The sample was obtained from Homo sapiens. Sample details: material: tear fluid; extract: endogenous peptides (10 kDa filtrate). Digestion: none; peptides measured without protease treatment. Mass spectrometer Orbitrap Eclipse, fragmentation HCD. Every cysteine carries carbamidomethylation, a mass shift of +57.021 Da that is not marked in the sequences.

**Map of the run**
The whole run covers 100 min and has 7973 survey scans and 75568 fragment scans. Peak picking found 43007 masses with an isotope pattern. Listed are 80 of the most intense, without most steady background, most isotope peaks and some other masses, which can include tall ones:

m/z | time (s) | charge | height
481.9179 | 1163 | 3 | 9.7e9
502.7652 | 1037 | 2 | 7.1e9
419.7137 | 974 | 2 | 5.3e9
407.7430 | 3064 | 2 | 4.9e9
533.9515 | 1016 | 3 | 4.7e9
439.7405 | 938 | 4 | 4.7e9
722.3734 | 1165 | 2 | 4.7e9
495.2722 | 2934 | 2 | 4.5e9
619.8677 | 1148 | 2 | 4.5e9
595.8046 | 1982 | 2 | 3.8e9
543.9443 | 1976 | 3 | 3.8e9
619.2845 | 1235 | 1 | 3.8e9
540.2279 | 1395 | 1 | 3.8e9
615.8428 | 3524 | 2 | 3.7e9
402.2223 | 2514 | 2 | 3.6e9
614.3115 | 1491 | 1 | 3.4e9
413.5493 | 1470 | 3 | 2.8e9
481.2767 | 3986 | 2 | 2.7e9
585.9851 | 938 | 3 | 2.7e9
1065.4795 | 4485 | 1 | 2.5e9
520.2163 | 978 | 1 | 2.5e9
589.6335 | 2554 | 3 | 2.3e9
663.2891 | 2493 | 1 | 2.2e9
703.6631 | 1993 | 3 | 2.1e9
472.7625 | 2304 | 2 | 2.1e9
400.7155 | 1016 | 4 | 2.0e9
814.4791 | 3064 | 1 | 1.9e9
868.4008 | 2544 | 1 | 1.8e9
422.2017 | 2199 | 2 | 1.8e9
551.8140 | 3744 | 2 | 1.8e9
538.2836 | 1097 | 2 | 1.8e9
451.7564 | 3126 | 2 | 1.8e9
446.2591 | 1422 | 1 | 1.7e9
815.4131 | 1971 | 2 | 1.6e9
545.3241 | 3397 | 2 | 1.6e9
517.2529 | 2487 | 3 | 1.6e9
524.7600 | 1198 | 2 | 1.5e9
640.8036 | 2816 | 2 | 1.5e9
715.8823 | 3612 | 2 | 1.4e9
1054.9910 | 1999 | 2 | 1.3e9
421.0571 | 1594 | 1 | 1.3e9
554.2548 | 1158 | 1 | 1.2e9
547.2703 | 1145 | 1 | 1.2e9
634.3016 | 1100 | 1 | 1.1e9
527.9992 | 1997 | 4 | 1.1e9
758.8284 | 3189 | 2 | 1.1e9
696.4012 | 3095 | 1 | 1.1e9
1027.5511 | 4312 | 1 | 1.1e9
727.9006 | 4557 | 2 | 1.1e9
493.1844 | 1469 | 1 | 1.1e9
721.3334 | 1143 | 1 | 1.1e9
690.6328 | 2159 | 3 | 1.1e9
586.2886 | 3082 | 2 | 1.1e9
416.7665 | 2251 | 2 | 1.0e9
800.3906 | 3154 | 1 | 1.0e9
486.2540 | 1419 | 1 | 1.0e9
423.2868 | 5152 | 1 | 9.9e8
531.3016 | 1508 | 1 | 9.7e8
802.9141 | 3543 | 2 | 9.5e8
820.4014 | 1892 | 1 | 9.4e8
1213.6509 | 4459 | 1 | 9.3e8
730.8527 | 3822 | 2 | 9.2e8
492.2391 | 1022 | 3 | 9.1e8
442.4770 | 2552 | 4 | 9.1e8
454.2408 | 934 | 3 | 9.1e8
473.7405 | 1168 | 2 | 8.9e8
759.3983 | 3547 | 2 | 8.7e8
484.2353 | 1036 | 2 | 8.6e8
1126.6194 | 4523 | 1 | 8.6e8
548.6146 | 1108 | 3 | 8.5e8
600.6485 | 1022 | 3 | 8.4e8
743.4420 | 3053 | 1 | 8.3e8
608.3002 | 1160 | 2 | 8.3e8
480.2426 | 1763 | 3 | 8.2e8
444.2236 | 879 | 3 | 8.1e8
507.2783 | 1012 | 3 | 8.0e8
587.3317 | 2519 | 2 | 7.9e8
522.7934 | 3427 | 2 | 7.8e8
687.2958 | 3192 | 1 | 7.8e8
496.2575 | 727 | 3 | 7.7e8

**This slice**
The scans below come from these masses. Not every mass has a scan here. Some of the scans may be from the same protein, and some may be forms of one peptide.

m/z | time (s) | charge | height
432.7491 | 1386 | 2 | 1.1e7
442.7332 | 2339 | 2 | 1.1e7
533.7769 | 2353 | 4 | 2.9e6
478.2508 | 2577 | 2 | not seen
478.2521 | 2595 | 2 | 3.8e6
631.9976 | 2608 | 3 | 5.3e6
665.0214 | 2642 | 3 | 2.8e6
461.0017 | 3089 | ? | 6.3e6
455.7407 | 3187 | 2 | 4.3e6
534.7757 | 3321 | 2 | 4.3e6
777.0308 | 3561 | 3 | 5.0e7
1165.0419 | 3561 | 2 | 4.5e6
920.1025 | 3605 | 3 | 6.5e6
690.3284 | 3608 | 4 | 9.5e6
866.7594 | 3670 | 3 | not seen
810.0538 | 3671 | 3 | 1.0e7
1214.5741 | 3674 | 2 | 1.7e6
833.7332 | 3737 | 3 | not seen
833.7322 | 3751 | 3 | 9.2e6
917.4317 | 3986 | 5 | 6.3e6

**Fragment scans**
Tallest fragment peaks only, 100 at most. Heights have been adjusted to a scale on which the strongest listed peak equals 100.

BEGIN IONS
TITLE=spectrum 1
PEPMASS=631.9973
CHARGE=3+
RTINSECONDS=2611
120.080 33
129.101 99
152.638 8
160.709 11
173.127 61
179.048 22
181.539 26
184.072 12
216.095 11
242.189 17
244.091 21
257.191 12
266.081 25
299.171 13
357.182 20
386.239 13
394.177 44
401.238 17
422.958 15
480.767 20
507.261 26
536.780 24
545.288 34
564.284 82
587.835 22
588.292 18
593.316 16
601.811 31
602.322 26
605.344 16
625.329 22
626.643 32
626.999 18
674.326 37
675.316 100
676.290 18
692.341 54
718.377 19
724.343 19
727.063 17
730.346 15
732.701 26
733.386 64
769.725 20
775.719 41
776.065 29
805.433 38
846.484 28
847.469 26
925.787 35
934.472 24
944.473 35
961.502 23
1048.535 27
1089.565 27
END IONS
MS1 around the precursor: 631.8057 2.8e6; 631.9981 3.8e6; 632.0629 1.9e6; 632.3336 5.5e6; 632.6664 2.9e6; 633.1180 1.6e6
Possible sequences:
- KKGGSFQLNELQGLKSC	99%
Fragment assignments:
mz,ion
179.05,y1
266.08,y2
394.18,y3
507.26,y4
564.28,y5
692.34,y6
805.43,y7
934.47,y8
129.10,b2++
605.34,b6
733.39,b7
846.48,b8
480.77,b9++
1089.57,b10
545.29,b10++
674.33,y6-H2O
675.32,y6-NH3
536.78,b10-NH3++
593.32,b11-NH3++
242.19,internal-LK
244.09,internal-NE
299.17,internal-LQG
386.24,internal-GLKS
120.08,imm. F

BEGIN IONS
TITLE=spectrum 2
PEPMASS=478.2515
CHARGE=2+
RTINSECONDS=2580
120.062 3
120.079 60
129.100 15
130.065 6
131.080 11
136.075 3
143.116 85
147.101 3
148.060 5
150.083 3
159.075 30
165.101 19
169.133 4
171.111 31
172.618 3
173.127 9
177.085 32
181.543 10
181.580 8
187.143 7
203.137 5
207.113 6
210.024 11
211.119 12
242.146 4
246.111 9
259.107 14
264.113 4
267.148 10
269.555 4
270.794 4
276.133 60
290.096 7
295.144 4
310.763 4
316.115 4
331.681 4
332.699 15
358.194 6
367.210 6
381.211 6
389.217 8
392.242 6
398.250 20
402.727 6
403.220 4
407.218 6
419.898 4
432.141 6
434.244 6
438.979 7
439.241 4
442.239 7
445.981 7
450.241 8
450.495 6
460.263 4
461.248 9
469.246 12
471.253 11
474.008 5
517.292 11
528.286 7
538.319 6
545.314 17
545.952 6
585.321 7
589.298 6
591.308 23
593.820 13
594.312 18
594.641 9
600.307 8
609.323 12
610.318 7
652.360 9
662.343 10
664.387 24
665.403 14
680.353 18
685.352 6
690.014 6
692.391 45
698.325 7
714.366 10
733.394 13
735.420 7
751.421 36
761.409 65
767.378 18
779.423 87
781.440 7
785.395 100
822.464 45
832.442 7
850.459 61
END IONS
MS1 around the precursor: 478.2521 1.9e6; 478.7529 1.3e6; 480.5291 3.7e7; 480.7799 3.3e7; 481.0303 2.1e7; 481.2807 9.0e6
Possible sequences:
- AVARFFSAS	99%
Fragment assignments:
mz,ion
177.09,y2
714.37,y6
785.40,y7
171.11,b2
242.15,b3
398.25,b4
545.31,b5
692.39,b6
779.42,b7
850.46,b8
159.08,y2-H2O
246.11,y3-H2O
767.38,y7-H2O
528.29,b5-NH3
761.41,b7-H2O
381.21,b7-H2O++
832.44,b8-H2O
143.12,a2
751.42,a7
822.46,a8
469.25,precursor-H2O++
267.15,internal-FF-CO
295.14,internal-FF
120.08,imm. F

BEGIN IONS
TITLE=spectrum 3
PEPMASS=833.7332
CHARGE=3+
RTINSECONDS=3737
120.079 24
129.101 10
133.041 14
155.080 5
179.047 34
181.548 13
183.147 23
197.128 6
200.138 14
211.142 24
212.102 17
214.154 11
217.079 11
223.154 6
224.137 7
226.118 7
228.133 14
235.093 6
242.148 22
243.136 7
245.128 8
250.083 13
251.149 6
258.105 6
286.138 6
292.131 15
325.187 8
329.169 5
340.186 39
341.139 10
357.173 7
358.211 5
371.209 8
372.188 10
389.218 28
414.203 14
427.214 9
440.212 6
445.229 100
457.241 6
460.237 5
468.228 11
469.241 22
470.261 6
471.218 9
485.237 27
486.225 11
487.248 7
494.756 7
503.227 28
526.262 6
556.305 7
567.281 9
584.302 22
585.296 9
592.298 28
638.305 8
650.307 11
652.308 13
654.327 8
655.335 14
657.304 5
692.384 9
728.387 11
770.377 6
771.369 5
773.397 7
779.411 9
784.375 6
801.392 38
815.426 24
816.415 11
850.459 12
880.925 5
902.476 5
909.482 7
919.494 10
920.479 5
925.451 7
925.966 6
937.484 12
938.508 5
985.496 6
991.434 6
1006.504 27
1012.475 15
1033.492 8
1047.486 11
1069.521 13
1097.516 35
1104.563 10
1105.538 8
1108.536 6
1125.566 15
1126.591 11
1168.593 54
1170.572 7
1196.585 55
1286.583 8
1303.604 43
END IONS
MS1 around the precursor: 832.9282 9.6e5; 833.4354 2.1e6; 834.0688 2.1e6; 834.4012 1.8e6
Compared with scan 2, the neutral mass is about 1543.69 Da heavier. Shared peaks include scan 2's b3, b6, b7 and b8.
Possible sequences:
- AVARFFSASCVPGADKGQFPNLC	99%
Fragment assignments:
mz,ion
179.05,y1
292.13,y2
503.23,y4
1303.60,y12
652.31,y12++
242.15,b3
692.38,b6
779.41,b7
850.46,b8
937.48,b9
469.24,b9++
1097.52,b10
1196.59,b11
925.45,b18++
1286.58,y12-NH3
224.14,b3-H2O
460.24,b9-H2O++
214.15,a3
1069.52,a10
1168.59,a11
226.12,internal-PGA
325.19,internal-PNL
372.19,internal-GADK
526.26,internal-PGADKG
120.08,imm. F
133.04,imm. C(cam)

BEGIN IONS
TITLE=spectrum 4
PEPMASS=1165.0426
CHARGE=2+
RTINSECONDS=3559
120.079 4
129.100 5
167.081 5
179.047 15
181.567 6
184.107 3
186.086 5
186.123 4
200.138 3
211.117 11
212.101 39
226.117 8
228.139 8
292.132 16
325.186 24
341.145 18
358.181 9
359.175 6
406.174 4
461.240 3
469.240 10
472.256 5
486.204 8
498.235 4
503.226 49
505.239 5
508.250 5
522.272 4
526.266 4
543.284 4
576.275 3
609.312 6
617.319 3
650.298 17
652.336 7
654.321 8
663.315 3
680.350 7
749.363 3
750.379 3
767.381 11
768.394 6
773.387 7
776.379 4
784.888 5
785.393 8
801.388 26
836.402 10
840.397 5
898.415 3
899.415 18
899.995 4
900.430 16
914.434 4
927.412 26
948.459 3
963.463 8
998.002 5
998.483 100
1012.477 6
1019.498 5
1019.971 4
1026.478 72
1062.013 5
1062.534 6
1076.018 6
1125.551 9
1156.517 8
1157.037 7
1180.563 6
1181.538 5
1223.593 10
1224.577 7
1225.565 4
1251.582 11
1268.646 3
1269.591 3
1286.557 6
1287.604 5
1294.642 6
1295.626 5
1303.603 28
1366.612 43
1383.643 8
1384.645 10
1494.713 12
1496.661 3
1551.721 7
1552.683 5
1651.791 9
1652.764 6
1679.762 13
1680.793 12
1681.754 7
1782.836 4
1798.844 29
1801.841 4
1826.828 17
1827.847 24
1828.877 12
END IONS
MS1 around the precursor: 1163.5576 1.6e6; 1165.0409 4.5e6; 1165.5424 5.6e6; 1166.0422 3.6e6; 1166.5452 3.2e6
Relative to scan 3, this peptide measures about 170.11 Da lighter. The peaks in common include that scan's y1, y2, y4 and y12. Shifted by that mass: scan 3's b6 to 522.27 (b4 here), b7 to 609.31 (b5 here), b8 to 680.35 (b6 here), b9 to 767.38 (b7 here), b10 to 927.41 (b8 here).
Possible sequences:
- ARFFSASCVPGADKGQFPNLC	99%
Fragment assignments:
mz,ion
179.05,y1
292.13,y2
406.17,y3
503.23,y4
650.30,y5
963.46,y8
1303.60,y12
522.27,b4
609.31,b5
680.35,b6
767.38,b7
927.41,b8
1026.48,b9
1180.56,b11
1251.58,b12
1366.61,b13
1494.71,b14
1551.72,b15
776.38,b15++
840.40,b16++
1826.83,b17
1076.02,b20++
486.20,y4-NH3
1384.65,y13-H2O
211.12,b2-NH3
358.18,b3-NH3
663.32,b6-NH3
749.36,b7-H2O
899.42,a8
998.48,a9
1223.59,a12
1156.52,precursor-NH3++
184.11,internal-PN-CO
186.09,internal-GQ
186.12,internal-KG
212.10,internal-PN
226.12,internal-PGA
325.19,internal-PNL
341.15,internal-PGAD
469.24,internal-PGADK
472.26,internal-FPNL
120.08,imm. F

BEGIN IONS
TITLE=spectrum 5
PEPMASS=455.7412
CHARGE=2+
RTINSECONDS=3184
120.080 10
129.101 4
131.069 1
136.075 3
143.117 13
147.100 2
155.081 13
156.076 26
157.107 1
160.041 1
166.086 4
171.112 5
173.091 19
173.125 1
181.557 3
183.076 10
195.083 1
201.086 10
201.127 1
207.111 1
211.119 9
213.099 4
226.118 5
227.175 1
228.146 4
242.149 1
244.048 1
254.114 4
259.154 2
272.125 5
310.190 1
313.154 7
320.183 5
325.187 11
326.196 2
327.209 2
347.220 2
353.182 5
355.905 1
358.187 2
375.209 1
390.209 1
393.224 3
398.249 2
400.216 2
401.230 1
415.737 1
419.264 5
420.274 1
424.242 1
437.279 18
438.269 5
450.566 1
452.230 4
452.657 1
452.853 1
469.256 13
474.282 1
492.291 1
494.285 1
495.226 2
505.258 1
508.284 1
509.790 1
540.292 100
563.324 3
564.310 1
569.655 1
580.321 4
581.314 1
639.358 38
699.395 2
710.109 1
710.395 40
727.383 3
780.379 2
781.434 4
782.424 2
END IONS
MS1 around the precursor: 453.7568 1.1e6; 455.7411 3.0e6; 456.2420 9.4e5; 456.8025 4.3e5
Possible sequences:
- EAAVARFF	99%
Fragment assignments:
mz,ion
166.09,y1
313.15,y2
469.26,y3
540.29,y4
639.36,y5
320.18,y5++
710.40,y6
781.43,y7
201.09,b2
272.13,b3
452.23,y3-NH3
183.08,b2-H2O
254.11,b3-H2O
353.18,b4-H2O
580.32,b6-H2O
727.38,b7-H2O
173.09,a2
143.12,internal-AV-CO
171.11,internal-AV
228.15,internal-AR
242.15,internal-AAV
398.25,internal-AVAR
474.28,internal-VARF
120.08,imm. F

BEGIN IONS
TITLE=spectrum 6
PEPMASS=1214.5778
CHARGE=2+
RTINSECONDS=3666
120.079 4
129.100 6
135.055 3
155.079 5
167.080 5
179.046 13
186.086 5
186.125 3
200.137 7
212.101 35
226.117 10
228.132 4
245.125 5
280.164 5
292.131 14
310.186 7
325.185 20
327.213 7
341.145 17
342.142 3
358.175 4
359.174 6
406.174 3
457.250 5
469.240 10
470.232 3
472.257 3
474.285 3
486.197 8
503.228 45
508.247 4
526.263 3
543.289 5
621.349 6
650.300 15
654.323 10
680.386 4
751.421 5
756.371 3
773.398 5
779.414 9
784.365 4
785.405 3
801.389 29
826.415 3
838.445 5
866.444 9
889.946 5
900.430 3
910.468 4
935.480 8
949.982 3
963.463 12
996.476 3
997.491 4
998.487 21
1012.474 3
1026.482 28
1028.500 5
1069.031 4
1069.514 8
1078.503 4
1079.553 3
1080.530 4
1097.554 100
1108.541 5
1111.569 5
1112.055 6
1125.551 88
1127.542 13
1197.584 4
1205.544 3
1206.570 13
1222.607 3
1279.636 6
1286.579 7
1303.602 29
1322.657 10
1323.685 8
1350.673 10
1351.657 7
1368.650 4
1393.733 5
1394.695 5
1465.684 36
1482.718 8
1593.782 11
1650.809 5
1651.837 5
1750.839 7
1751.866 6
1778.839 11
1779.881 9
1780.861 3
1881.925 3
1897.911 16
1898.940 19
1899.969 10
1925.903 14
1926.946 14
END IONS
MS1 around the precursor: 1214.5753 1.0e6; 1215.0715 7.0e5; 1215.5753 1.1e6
Compared with scan 3, this peptide measures about 71.04 Da lighter. Recurring here: scan 3's y1, y2, y4 and y12. Moved by the same mass: scan 3's b6 to 621.35 (b5 here), b8 to 779.41 (b7 here), b9 to 866.44 (b8 here), b10 to 1026.48 (b9 here), b11 to 1125.55 (b10 here).
Possible sequences:
- VARFFSASCVPGADKGQFPNLC	99%
Fragment assignments:
mz,ion
179.05,y1
292.13,y2
406.17,y3
503.23,y4
650.30,y5
963.46,y8
1078.50,y9
1206.57,y11
1303.60,y12
327.21,b3
474.29,b4
621.35,b5
779.41,b7
866.44,b8
1026.48,b9
1125.55,b10
1222.61,b11
1279.64,b12
1350.67,b13
1465.68,b14
1593.78,b15
1650.81,b16
1778.84,b17
889.95,b17++
1925.90,b18
1069.03,b20++
486.20,y4-NH3
1286.58,y12-NH3
310.19,b3-NH3
457.25,b4-NH3
1108.54,b10-NH3
751.42,a7
998.49,a9
1097.55,a10
1322.66,a13
186.09,internal-GQ
186.13,internal-KG
200.14,internal-NL-CO
212.10,internal-PN
226.12,internal-PGA
228.13,internal-NL
325.19,internal-PNL
341.15,internal-PGAD
359.17,internal-FPN
469.24,internal-PGADK
472.26,internal-FPNL
526.26,internal-PGADKG
120.08,imm. F

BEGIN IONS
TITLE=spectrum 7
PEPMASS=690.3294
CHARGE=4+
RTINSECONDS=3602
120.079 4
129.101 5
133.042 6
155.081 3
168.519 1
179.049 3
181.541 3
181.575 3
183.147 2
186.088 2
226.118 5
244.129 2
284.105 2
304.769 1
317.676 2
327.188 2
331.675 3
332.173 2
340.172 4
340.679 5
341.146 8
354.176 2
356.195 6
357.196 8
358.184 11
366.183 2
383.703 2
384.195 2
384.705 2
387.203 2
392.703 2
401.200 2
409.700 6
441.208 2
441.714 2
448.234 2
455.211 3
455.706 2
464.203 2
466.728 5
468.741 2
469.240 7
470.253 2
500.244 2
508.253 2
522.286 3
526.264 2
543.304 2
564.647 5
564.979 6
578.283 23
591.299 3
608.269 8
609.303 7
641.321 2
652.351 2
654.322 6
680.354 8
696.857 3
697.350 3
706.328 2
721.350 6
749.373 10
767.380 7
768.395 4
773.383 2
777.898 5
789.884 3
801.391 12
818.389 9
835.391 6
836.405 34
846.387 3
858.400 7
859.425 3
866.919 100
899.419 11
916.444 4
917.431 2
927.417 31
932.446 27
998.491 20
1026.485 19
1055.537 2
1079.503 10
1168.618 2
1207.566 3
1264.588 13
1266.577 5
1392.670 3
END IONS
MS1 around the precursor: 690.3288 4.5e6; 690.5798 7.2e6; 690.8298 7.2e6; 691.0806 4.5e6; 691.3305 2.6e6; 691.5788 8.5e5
Compared with scan 4, the neutral mass is about 429.22 Da heavier. The peaks in common include scan 4's b5, b6, b7, b8, b9 and y1. Moved by the same mass: scan 4's y2 to 721.35 (y5 here), y3 to 835.39 (y6 here), y4 to 932.45 (y7 here), y5 to 1079.50 (y8 here), y8 to 1392.67 (y11 here).
Possible sequences:
- ARFFSASCVPGADKGQFPNLCRLC	99%
Fragment assignments:
mz,ion
179.05,y1
448.23,y3
608.27,y4
721.35,y5
835.39,y6
932.45,y7
466.73,y7++
1079.50,y8
1207.57,y9
1264.59,y10
1392.67,y11
696.86,y11++
789.88,y13++
818.39,y14++
866.92,y15++
578.28,y15+++
916.44,y16++
522.29,b4
609.30,b5
680.35,b6
340.68,b6++
767.38,b7
384.20,b7++
927.42,b8
464.20,b8++
1026.49,b9
858.40,y15-NH3++
358.18,b3-NH3
591.30,b5-H2O
331.68,b6-H2O++
749.37,b7-H2O
455.21,b8-H2O++
455.71,b8-NH3++
899.42,a8
998.49,a9
155.08,internal-PG
186.09,internal-GQ
226.12,internal-PGA
244.13,internal-DK
341.15,internal-PGAD
469.24,internal-PGADK
526.26,internal-PGADKG
543.30,internal-LCRL
641.32,internal-PNLCR
120.08,imm. F
133.04,imm. C(cam)

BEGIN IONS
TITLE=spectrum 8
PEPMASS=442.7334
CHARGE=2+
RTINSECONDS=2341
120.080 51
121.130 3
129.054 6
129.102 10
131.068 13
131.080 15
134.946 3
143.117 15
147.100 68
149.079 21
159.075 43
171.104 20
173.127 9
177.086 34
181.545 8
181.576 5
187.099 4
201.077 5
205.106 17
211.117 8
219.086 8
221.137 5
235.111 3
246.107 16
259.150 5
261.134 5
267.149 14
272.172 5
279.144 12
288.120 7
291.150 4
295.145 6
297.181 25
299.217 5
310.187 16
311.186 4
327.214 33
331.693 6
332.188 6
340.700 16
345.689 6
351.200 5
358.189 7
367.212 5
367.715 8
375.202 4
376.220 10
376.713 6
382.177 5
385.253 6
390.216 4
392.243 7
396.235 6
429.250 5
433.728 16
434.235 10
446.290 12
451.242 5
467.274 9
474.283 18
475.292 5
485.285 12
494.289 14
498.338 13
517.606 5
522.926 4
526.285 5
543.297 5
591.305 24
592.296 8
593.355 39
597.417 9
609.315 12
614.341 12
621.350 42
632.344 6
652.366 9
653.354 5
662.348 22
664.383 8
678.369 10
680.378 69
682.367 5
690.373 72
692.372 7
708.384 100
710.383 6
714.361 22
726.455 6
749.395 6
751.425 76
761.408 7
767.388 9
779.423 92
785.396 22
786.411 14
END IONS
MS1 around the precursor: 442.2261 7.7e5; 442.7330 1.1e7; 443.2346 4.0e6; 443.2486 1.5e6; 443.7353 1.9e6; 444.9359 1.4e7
Relative to scan 2, this peptide measures about 71.04 Da lighter. Shared peaks include scan 2's y2, y6 and y7. Moved by the same mass: scan 2's b4 to 327.21 (b3 here), b5 to 474.28 (b4 here), b6 to 621.35 (b5 here), b7 to 708.38 (b6 here), b8 to 779.42 (b7 here).
Possible sequences:
- VARFFSAS	99%
Fragment assignments:
mz,ion
177.09,y2
714.36,y6
785.40,y7
327.21,b3
474.28,b4
621.35,b5
708.38,b6
779.42,b7
390.22,b7++
159.08,y2-H2O
246.11,y3-H2O
767.39,y7-H2O
310.19,b3-NH3
690.37,b6-H2O
345.69,b6-H2O++
761.41,b7-H2O
143.12,a2
299.22,a3
446.29,a4
593.36,a5
751.43,a7
433.73,precursor-H2O++
267.15,internal-FF-CO
295.15,internal-FF
382.18,internal-FFS
120.08,imm. F

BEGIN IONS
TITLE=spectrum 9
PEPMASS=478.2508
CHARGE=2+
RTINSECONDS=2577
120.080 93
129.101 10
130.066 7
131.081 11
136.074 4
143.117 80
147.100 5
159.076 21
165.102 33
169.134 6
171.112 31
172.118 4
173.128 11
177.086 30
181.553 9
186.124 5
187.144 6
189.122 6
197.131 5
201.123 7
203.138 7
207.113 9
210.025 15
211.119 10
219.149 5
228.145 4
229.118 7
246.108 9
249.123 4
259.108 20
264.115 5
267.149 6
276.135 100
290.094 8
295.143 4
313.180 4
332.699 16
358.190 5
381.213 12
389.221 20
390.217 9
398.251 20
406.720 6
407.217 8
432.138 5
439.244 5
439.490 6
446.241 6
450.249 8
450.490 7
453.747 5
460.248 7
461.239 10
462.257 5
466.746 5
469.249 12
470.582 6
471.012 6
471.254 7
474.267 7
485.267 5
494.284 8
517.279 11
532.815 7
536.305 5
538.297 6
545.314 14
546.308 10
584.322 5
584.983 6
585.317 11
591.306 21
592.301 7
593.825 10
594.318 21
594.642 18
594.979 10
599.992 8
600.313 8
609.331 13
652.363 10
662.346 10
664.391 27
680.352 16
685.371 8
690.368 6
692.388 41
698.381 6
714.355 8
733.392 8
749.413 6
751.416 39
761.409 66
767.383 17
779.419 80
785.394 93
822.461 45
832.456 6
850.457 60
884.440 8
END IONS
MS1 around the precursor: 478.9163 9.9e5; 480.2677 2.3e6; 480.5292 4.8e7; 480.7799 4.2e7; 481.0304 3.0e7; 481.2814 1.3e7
Same precursor as scan 2 and at about the same time. Recurring here: that scan's b4, b5, b6, b7, b8, y2, y6 and y7.
Possible sequences:
- AVARFFSAS	99%
Fragment assignments:
mz,ion
177.09,y2
714.36,y6
785.39,y7
171.11,b2
398.25,b4
545.31,b5
692.39,b6
779.42,b7
390.22,b7++
850.46,b8
159.08,y2-H2O
246.11,y3-H2O
767.38,y7-H2O
761.41,b7-H2O
143.12,a2
664.39,a6
822.46,a8
469.25,precursor-H2O++
228.15,internal-AR
267.15,internal-FF-CO
295.14,internal-FF
120.08,imm. F
172.12,b2 13C

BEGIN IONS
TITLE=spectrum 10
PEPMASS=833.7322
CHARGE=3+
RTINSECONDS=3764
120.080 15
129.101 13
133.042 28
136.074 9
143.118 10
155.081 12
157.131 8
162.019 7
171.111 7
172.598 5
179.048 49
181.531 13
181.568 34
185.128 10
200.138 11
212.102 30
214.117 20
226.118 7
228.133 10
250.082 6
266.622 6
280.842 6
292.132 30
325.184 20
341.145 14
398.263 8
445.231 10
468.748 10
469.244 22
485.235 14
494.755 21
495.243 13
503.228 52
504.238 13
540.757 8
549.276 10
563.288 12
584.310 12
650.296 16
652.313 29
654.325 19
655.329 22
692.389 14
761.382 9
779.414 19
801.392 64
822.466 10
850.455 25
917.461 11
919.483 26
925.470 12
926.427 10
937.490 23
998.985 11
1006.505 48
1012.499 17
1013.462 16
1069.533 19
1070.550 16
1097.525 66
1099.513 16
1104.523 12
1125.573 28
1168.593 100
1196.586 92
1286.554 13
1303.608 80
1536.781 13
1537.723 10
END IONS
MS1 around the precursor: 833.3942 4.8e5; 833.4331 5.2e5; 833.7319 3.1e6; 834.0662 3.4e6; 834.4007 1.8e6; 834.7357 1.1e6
The same precursor as scan 3 and at about the same time. The peaks in common include that scan's b10, b11, b18++, y1, y2, y4, y12 and y12++.
Possible sequences:
- AVARFFSASCVPGADKGQFPNLC	99%
Fragment assignments:
mz,ion
179.05,y1
292.13,y2
503.23,y4
650.30,y5
1303.61,y12
652.31,y12++
171.11,b2
692.39,b6
779.41,b7
850.46,b8
937.49,b9
469.24,b9++
1097.53,b10
1196.59,b11
925.47,b18++
998.99,b19++
1104.52,b21++
919.48,b9-H2O
540.76,b10-NH3++
143.12,a2
1168.59,a11
155.08,internal-PG
200.14,internal-NL-CO
212.10,internal-PN
226.12,internal-PGA
228.13,internal-NL
325.18,internal-PNL
341.15,internal-PGAD
120.08,imm. F
133.04,imm. C(cam)

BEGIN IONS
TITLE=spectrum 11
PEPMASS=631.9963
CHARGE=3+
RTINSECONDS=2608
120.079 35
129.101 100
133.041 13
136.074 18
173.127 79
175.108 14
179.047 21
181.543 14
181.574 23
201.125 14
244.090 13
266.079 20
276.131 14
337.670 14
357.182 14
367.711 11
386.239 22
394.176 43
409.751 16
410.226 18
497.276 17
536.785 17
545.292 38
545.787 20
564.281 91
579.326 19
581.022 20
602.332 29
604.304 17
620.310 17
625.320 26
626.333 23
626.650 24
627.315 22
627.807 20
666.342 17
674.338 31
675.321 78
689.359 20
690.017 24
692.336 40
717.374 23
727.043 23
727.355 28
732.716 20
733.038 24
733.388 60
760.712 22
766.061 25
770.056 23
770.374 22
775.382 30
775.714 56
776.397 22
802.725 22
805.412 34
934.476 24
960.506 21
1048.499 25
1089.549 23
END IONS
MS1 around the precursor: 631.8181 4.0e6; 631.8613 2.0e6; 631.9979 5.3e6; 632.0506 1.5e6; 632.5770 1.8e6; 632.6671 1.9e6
The same precursor as scan 1 and at about the same time. Shared peaks include scan 1's b10, b10++, y1, y2, y3, y5, y6 and y8.
Possible sequences:
- KKGGSFQLNELQGLKSC	99%
Fragment assignments:
mz,ion
179.05,y1
266.08,y2
394.18,y3
564.28,y5
692.34,y6
805.41,y7
934.48,y8
1048.50,y9
129.10,b2++
733.39,b7
960.51,b9
1089.55,b10
545.29,b10++
674.34,y6-H2O
675.32,y6-NH3
337.67,y6-H2O++
536.79,b10-NH3++
626.33,precursor-NH3+++
244.09,internal-NE
276.13,internal-FQ
386.24,internal-GLKS
120.08,imm. F
133.04,imm. C(cam)

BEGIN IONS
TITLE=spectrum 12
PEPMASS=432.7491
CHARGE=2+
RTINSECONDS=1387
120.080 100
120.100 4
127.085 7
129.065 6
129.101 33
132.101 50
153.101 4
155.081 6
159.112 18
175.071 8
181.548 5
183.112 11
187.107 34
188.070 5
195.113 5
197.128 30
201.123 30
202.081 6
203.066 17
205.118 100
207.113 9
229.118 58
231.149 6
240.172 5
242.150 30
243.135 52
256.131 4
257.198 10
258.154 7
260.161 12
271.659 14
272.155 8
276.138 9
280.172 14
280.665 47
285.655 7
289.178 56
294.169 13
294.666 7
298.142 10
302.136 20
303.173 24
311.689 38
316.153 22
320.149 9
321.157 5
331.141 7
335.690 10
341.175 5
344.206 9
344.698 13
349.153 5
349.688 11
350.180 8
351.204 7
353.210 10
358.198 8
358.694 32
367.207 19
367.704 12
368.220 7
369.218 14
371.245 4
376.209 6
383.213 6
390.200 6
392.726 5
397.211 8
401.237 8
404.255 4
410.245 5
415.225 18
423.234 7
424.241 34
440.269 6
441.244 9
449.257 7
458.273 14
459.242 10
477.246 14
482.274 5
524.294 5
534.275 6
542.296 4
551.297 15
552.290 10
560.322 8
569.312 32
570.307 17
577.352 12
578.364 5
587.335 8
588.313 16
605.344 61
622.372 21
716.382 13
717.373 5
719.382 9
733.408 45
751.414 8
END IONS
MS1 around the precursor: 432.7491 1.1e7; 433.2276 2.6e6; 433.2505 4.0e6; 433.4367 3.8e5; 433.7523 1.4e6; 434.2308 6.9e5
Possible sequences:
- KKGGSFQL	95%
Fragment assignments:
mz,ion
132.10,y1
260.16,y2
257.20,b2
371.25,b4
458.27,b5
605.34,b6
303.17,b6++
733.41,b7
367.21,b7++
242.15,y2-H2O
243.14,y2-NH3
390.20,y3-NH3
719.38,y7-NH3
240.17,b2-NH3
440.27,b5-H2O
441.24,b5-NH3
587.34,b6-H2O
588.31,b6-NH3
294.17,b6-H2O++
294.67,b6-NH3++
716.38,b7-NH3
358.20,b7-H2O++
358.69,b7-NH3++
577.35,a6
424.24,precursor-NH3++
202.08,internal-GGS
349.15,internal-GGSF
120.08,imm. F

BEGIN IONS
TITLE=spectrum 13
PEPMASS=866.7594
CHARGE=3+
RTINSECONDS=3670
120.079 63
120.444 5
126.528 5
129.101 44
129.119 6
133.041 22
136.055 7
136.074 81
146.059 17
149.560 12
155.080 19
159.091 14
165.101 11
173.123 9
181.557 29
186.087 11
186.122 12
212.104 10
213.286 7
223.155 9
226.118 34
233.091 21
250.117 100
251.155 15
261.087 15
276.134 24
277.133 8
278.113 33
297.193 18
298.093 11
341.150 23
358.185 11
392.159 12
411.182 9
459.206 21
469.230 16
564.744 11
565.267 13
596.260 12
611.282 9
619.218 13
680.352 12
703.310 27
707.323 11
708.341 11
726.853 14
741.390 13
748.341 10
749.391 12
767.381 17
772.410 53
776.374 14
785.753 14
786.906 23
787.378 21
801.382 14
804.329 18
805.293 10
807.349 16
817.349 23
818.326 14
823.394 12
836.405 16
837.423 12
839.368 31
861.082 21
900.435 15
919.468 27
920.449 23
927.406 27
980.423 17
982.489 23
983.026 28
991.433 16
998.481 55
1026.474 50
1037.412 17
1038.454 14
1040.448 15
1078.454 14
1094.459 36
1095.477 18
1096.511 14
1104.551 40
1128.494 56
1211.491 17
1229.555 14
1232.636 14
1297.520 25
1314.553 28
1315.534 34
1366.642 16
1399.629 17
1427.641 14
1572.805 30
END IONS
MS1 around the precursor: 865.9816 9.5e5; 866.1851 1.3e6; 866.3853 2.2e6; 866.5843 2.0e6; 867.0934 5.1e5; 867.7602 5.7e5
Against scan 7, this peptide measures about 160.03 Da lighter. Shared peaks include scan 7's b6, b7, b8 and b9. Shifted by that mass, divided by the ion's charge: that scan's y7 to 772.41 (y6 here), y8 to 919.47 (y7 here), y10 to 1104.55 (y9 here), y11 to 1232.64 (y10 here), y15++ to 786.91 (y14++ here).
Possible sequences:
- ARFFSASCVPGADKGQFPNLCRL	90%
Fragment assignments:
mz,ion
772.41,y6
919.47,y7
1104.55,y9
1232.64,y10
1572.81,y14
786.91,y14++
680.35,b6
767.38,b7
927.41,b8
1026.47,b9
1366.64,b13
776.37,b15++
358.19,b3-NH3
998.48,a9
861.08,precursor-NH3+++
226.12,internal-PGA
120.08,imm. F
133.04,imm. C(cam)

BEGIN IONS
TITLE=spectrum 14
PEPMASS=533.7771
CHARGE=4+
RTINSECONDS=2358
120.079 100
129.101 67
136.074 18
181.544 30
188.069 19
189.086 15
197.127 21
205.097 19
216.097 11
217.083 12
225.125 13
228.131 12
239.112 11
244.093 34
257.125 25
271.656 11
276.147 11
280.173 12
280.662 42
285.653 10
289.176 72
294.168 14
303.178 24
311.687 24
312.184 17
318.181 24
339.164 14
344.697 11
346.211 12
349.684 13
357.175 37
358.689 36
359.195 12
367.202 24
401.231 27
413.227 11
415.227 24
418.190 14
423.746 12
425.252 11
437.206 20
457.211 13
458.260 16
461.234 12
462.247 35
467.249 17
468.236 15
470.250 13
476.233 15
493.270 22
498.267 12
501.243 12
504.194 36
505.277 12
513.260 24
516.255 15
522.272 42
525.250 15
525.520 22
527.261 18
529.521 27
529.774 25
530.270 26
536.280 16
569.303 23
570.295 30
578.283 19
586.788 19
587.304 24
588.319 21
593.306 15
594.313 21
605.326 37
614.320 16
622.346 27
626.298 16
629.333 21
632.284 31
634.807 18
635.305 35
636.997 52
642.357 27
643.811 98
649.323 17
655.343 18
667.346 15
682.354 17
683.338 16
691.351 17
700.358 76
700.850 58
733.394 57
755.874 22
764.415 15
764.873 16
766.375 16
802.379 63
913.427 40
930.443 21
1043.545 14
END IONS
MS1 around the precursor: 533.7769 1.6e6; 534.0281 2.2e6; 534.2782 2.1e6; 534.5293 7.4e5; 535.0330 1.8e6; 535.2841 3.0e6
Against scan 1, this peptide measures about 238.11 Da heavier. Shared peaks include that scan's b2++ and b7. Shifted by that mass: scan 1's y2 to 504.19 (y4 here), y3 to 632.28 (y5 here), y5 to 802.38 (y7 here), y6 to 930.44 (y8 here), y7 to 1043.55 (y9 here).
Possible sequences:
- KKGGSFQLNELQGLKSCHT	99%
Fragment assignments:
mz,ion
257.13,y2
504.19,y4
632.28,y5
802.38,y7
930.44,y8
1043.55,y9
522.27,y9++
586.79,y10++
643.81,y11++
700.36,y12++
129.10,b2++
303.18,b6++
733.39,b7
367.20,b7++
423.75,b8++
239.11,y2-H2O
913.43,y8-NH3
457.21,y8-NH3++
513.26,y9-H2O++
578.28,y10-NH3++
634.81,y11-H2O++
635.31,y11-NH3++
691.35,y12-H2O++
755.87,y13-NH3++
588.32,b6-NH3
294.17,b6-H2O++
358.69,b7-NH3++
415.23,b8-NH3++
536.28,b10-H2O++
593.31,b11-NH3++
529.52,precursor-NH3++++
216.10,internal-NE-CO
244.09,internal-NE
339.16,internal-LNE-H2O
357.18,internal-LNE
120.08,imm. F
529.77,precursor-NH3++++ 13C

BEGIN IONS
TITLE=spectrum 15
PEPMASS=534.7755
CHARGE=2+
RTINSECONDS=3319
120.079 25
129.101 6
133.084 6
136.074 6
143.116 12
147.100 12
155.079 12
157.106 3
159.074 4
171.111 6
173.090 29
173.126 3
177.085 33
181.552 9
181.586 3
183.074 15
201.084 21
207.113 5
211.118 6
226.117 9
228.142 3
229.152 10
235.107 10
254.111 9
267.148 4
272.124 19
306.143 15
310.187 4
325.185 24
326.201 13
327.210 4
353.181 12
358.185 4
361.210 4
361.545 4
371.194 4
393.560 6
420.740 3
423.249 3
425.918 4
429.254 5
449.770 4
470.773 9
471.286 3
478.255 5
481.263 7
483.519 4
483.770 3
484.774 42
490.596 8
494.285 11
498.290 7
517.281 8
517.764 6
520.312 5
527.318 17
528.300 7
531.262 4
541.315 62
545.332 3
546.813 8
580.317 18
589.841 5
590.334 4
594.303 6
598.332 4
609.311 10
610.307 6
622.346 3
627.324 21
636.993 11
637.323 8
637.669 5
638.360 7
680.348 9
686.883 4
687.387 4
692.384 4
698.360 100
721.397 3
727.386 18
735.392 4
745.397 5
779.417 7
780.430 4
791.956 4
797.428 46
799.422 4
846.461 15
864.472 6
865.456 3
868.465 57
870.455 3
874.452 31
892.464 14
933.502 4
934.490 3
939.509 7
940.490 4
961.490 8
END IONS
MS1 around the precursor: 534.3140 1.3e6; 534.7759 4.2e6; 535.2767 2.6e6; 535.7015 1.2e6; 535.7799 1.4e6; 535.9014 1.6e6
Relative to scan 5, this peptide measures about 158.07 Da heavier. Recurring here: that scan's b2 and b3. Moved by the same mass: that scan's y3 to 627.32 (y5 here), y4 to 698.36 (y6 here), y5 to 797.43 (y7 here), y6 to 868.47 (y8 here), y7 to 939.51 (y9 here).
Possible sequences:
- EAAVARFFSA	99%
Fragment assignments:
mz,ion
177.09,y2
627.32,y5
698.36,y6
797.43,y7
868.47,y8
939.51,y9
201.08,b2
272.12,b3
371.19,b4
598.33,b6
745.40,b7
892.46,b8
159.07,y2-H2O
306.14,y3-H2O
609.31,y5-H2O
680.35,y6-H2O
779.42,y7-H2O
183.07,b2-H2O
254.11,b3-H2O
353.18,b4-H2O
580.32,b6-H2O
727.39,b7-H2O
874.45,b8-H2O
961.49,b9-H2O
173.09,a2
864.47,a8
143.12,internal-AV-CO
171.11,internal-AV
207.11,internal-FS-CO
235.11,internal-FS
120.08,imm. F

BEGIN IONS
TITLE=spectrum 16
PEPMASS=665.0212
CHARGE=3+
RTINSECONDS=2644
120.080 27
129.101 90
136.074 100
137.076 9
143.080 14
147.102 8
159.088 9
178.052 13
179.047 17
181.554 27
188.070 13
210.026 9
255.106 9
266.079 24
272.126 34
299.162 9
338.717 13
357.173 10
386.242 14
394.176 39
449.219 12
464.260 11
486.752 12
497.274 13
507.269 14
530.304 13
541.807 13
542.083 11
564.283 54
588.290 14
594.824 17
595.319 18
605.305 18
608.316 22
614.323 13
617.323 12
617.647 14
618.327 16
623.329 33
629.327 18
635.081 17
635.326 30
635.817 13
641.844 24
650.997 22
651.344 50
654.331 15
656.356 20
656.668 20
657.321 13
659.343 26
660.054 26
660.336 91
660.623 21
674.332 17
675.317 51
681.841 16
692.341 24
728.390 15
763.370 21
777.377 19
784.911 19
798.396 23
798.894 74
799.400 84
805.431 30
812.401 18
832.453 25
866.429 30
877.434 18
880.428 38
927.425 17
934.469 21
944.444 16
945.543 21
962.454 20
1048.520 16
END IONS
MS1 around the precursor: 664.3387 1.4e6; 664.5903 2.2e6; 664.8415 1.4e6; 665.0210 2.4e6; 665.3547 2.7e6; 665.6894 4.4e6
Relative to scan 1, this peptide measures about 99.07 Da heavier. Shared peaks include that scan's y1, y2, y3, y4, y5, y6, y7 and y8. Moved by the same mass, divided by the ion's charge: that scan's b7 to 832.45 (b8 here), b8 to 945.54 (b9 here), b9++ to 530.30 (b10++ here), b10++ to 594.82 (b11++ here).
Possible sequences:
- VKKGGSFQLNELQGLKSC	99%
Fragment assignments:
mz,ion
179.05,y1
266.08,y2
394.18,y3
507.27,y4
564.28,y5
692.34,y6
805.43,y7
934.47,y8
1048.52,y9
832.45,b8
945.54,b9
530.30,b10++
594.82,b11++
674.33,y6-H2O
675.32,y6-NH3
659.34,precursor-NH3+++
386.24,internal-GLKS
120.08,imm. F

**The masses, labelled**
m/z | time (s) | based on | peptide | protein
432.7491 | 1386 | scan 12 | KKGGSFQL | LTF
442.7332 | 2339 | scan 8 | VARFFSAS | LTF
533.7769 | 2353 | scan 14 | KKGGSFQLNELQGLKSCHT | LTF
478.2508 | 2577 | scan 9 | AVARFFSAS | LTF
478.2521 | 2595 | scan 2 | AVARFFSAS | LTF
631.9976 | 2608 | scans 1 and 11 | KKGGSFQLNELQGLKSC | LTF
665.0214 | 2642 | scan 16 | VKKGGSFQLNELQGLKSC | LTF
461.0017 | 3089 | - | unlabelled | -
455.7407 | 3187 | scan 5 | EAAVARFF | LTF
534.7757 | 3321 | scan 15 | EAAVARFFSA | LTF
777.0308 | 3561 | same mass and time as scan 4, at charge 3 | ARFFSASCVPGADKGQFPNLC | LTF
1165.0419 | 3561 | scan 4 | ARFFSASCVPGADKGQFPNLC | LTF
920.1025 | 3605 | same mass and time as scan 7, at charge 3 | ARFFSASCVPGADKGQFPNLCRLC | LTF
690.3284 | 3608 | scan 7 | ARFFSASCVPGADKGQFPNLCRLC | LTF
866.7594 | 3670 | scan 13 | ARFFSASCVPGADKGQFPNLCRL | LTF
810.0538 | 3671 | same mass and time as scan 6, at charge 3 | VARFFSASCVPGADKGQFPNLC | LTF
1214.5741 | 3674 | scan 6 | VARFFSASCVPGADKGQFPNLC | LTF
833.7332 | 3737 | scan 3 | AVARFFSASCVPGADKGQFPNLC | LTF
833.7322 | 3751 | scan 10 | AVARFFSASCVPGADKGQFPNLC | LTF
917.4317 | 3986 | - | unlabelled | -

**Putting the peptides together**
- Scans 1, 2, 3, 4, 5, 6, 7, 8, 9, 10, 11, 12, 13, 14, 15 and 16: 13 peptides of Lactotransferrin (LTF, P02788). These scans cover residues 117-136 and 165-192 of its 710 residues.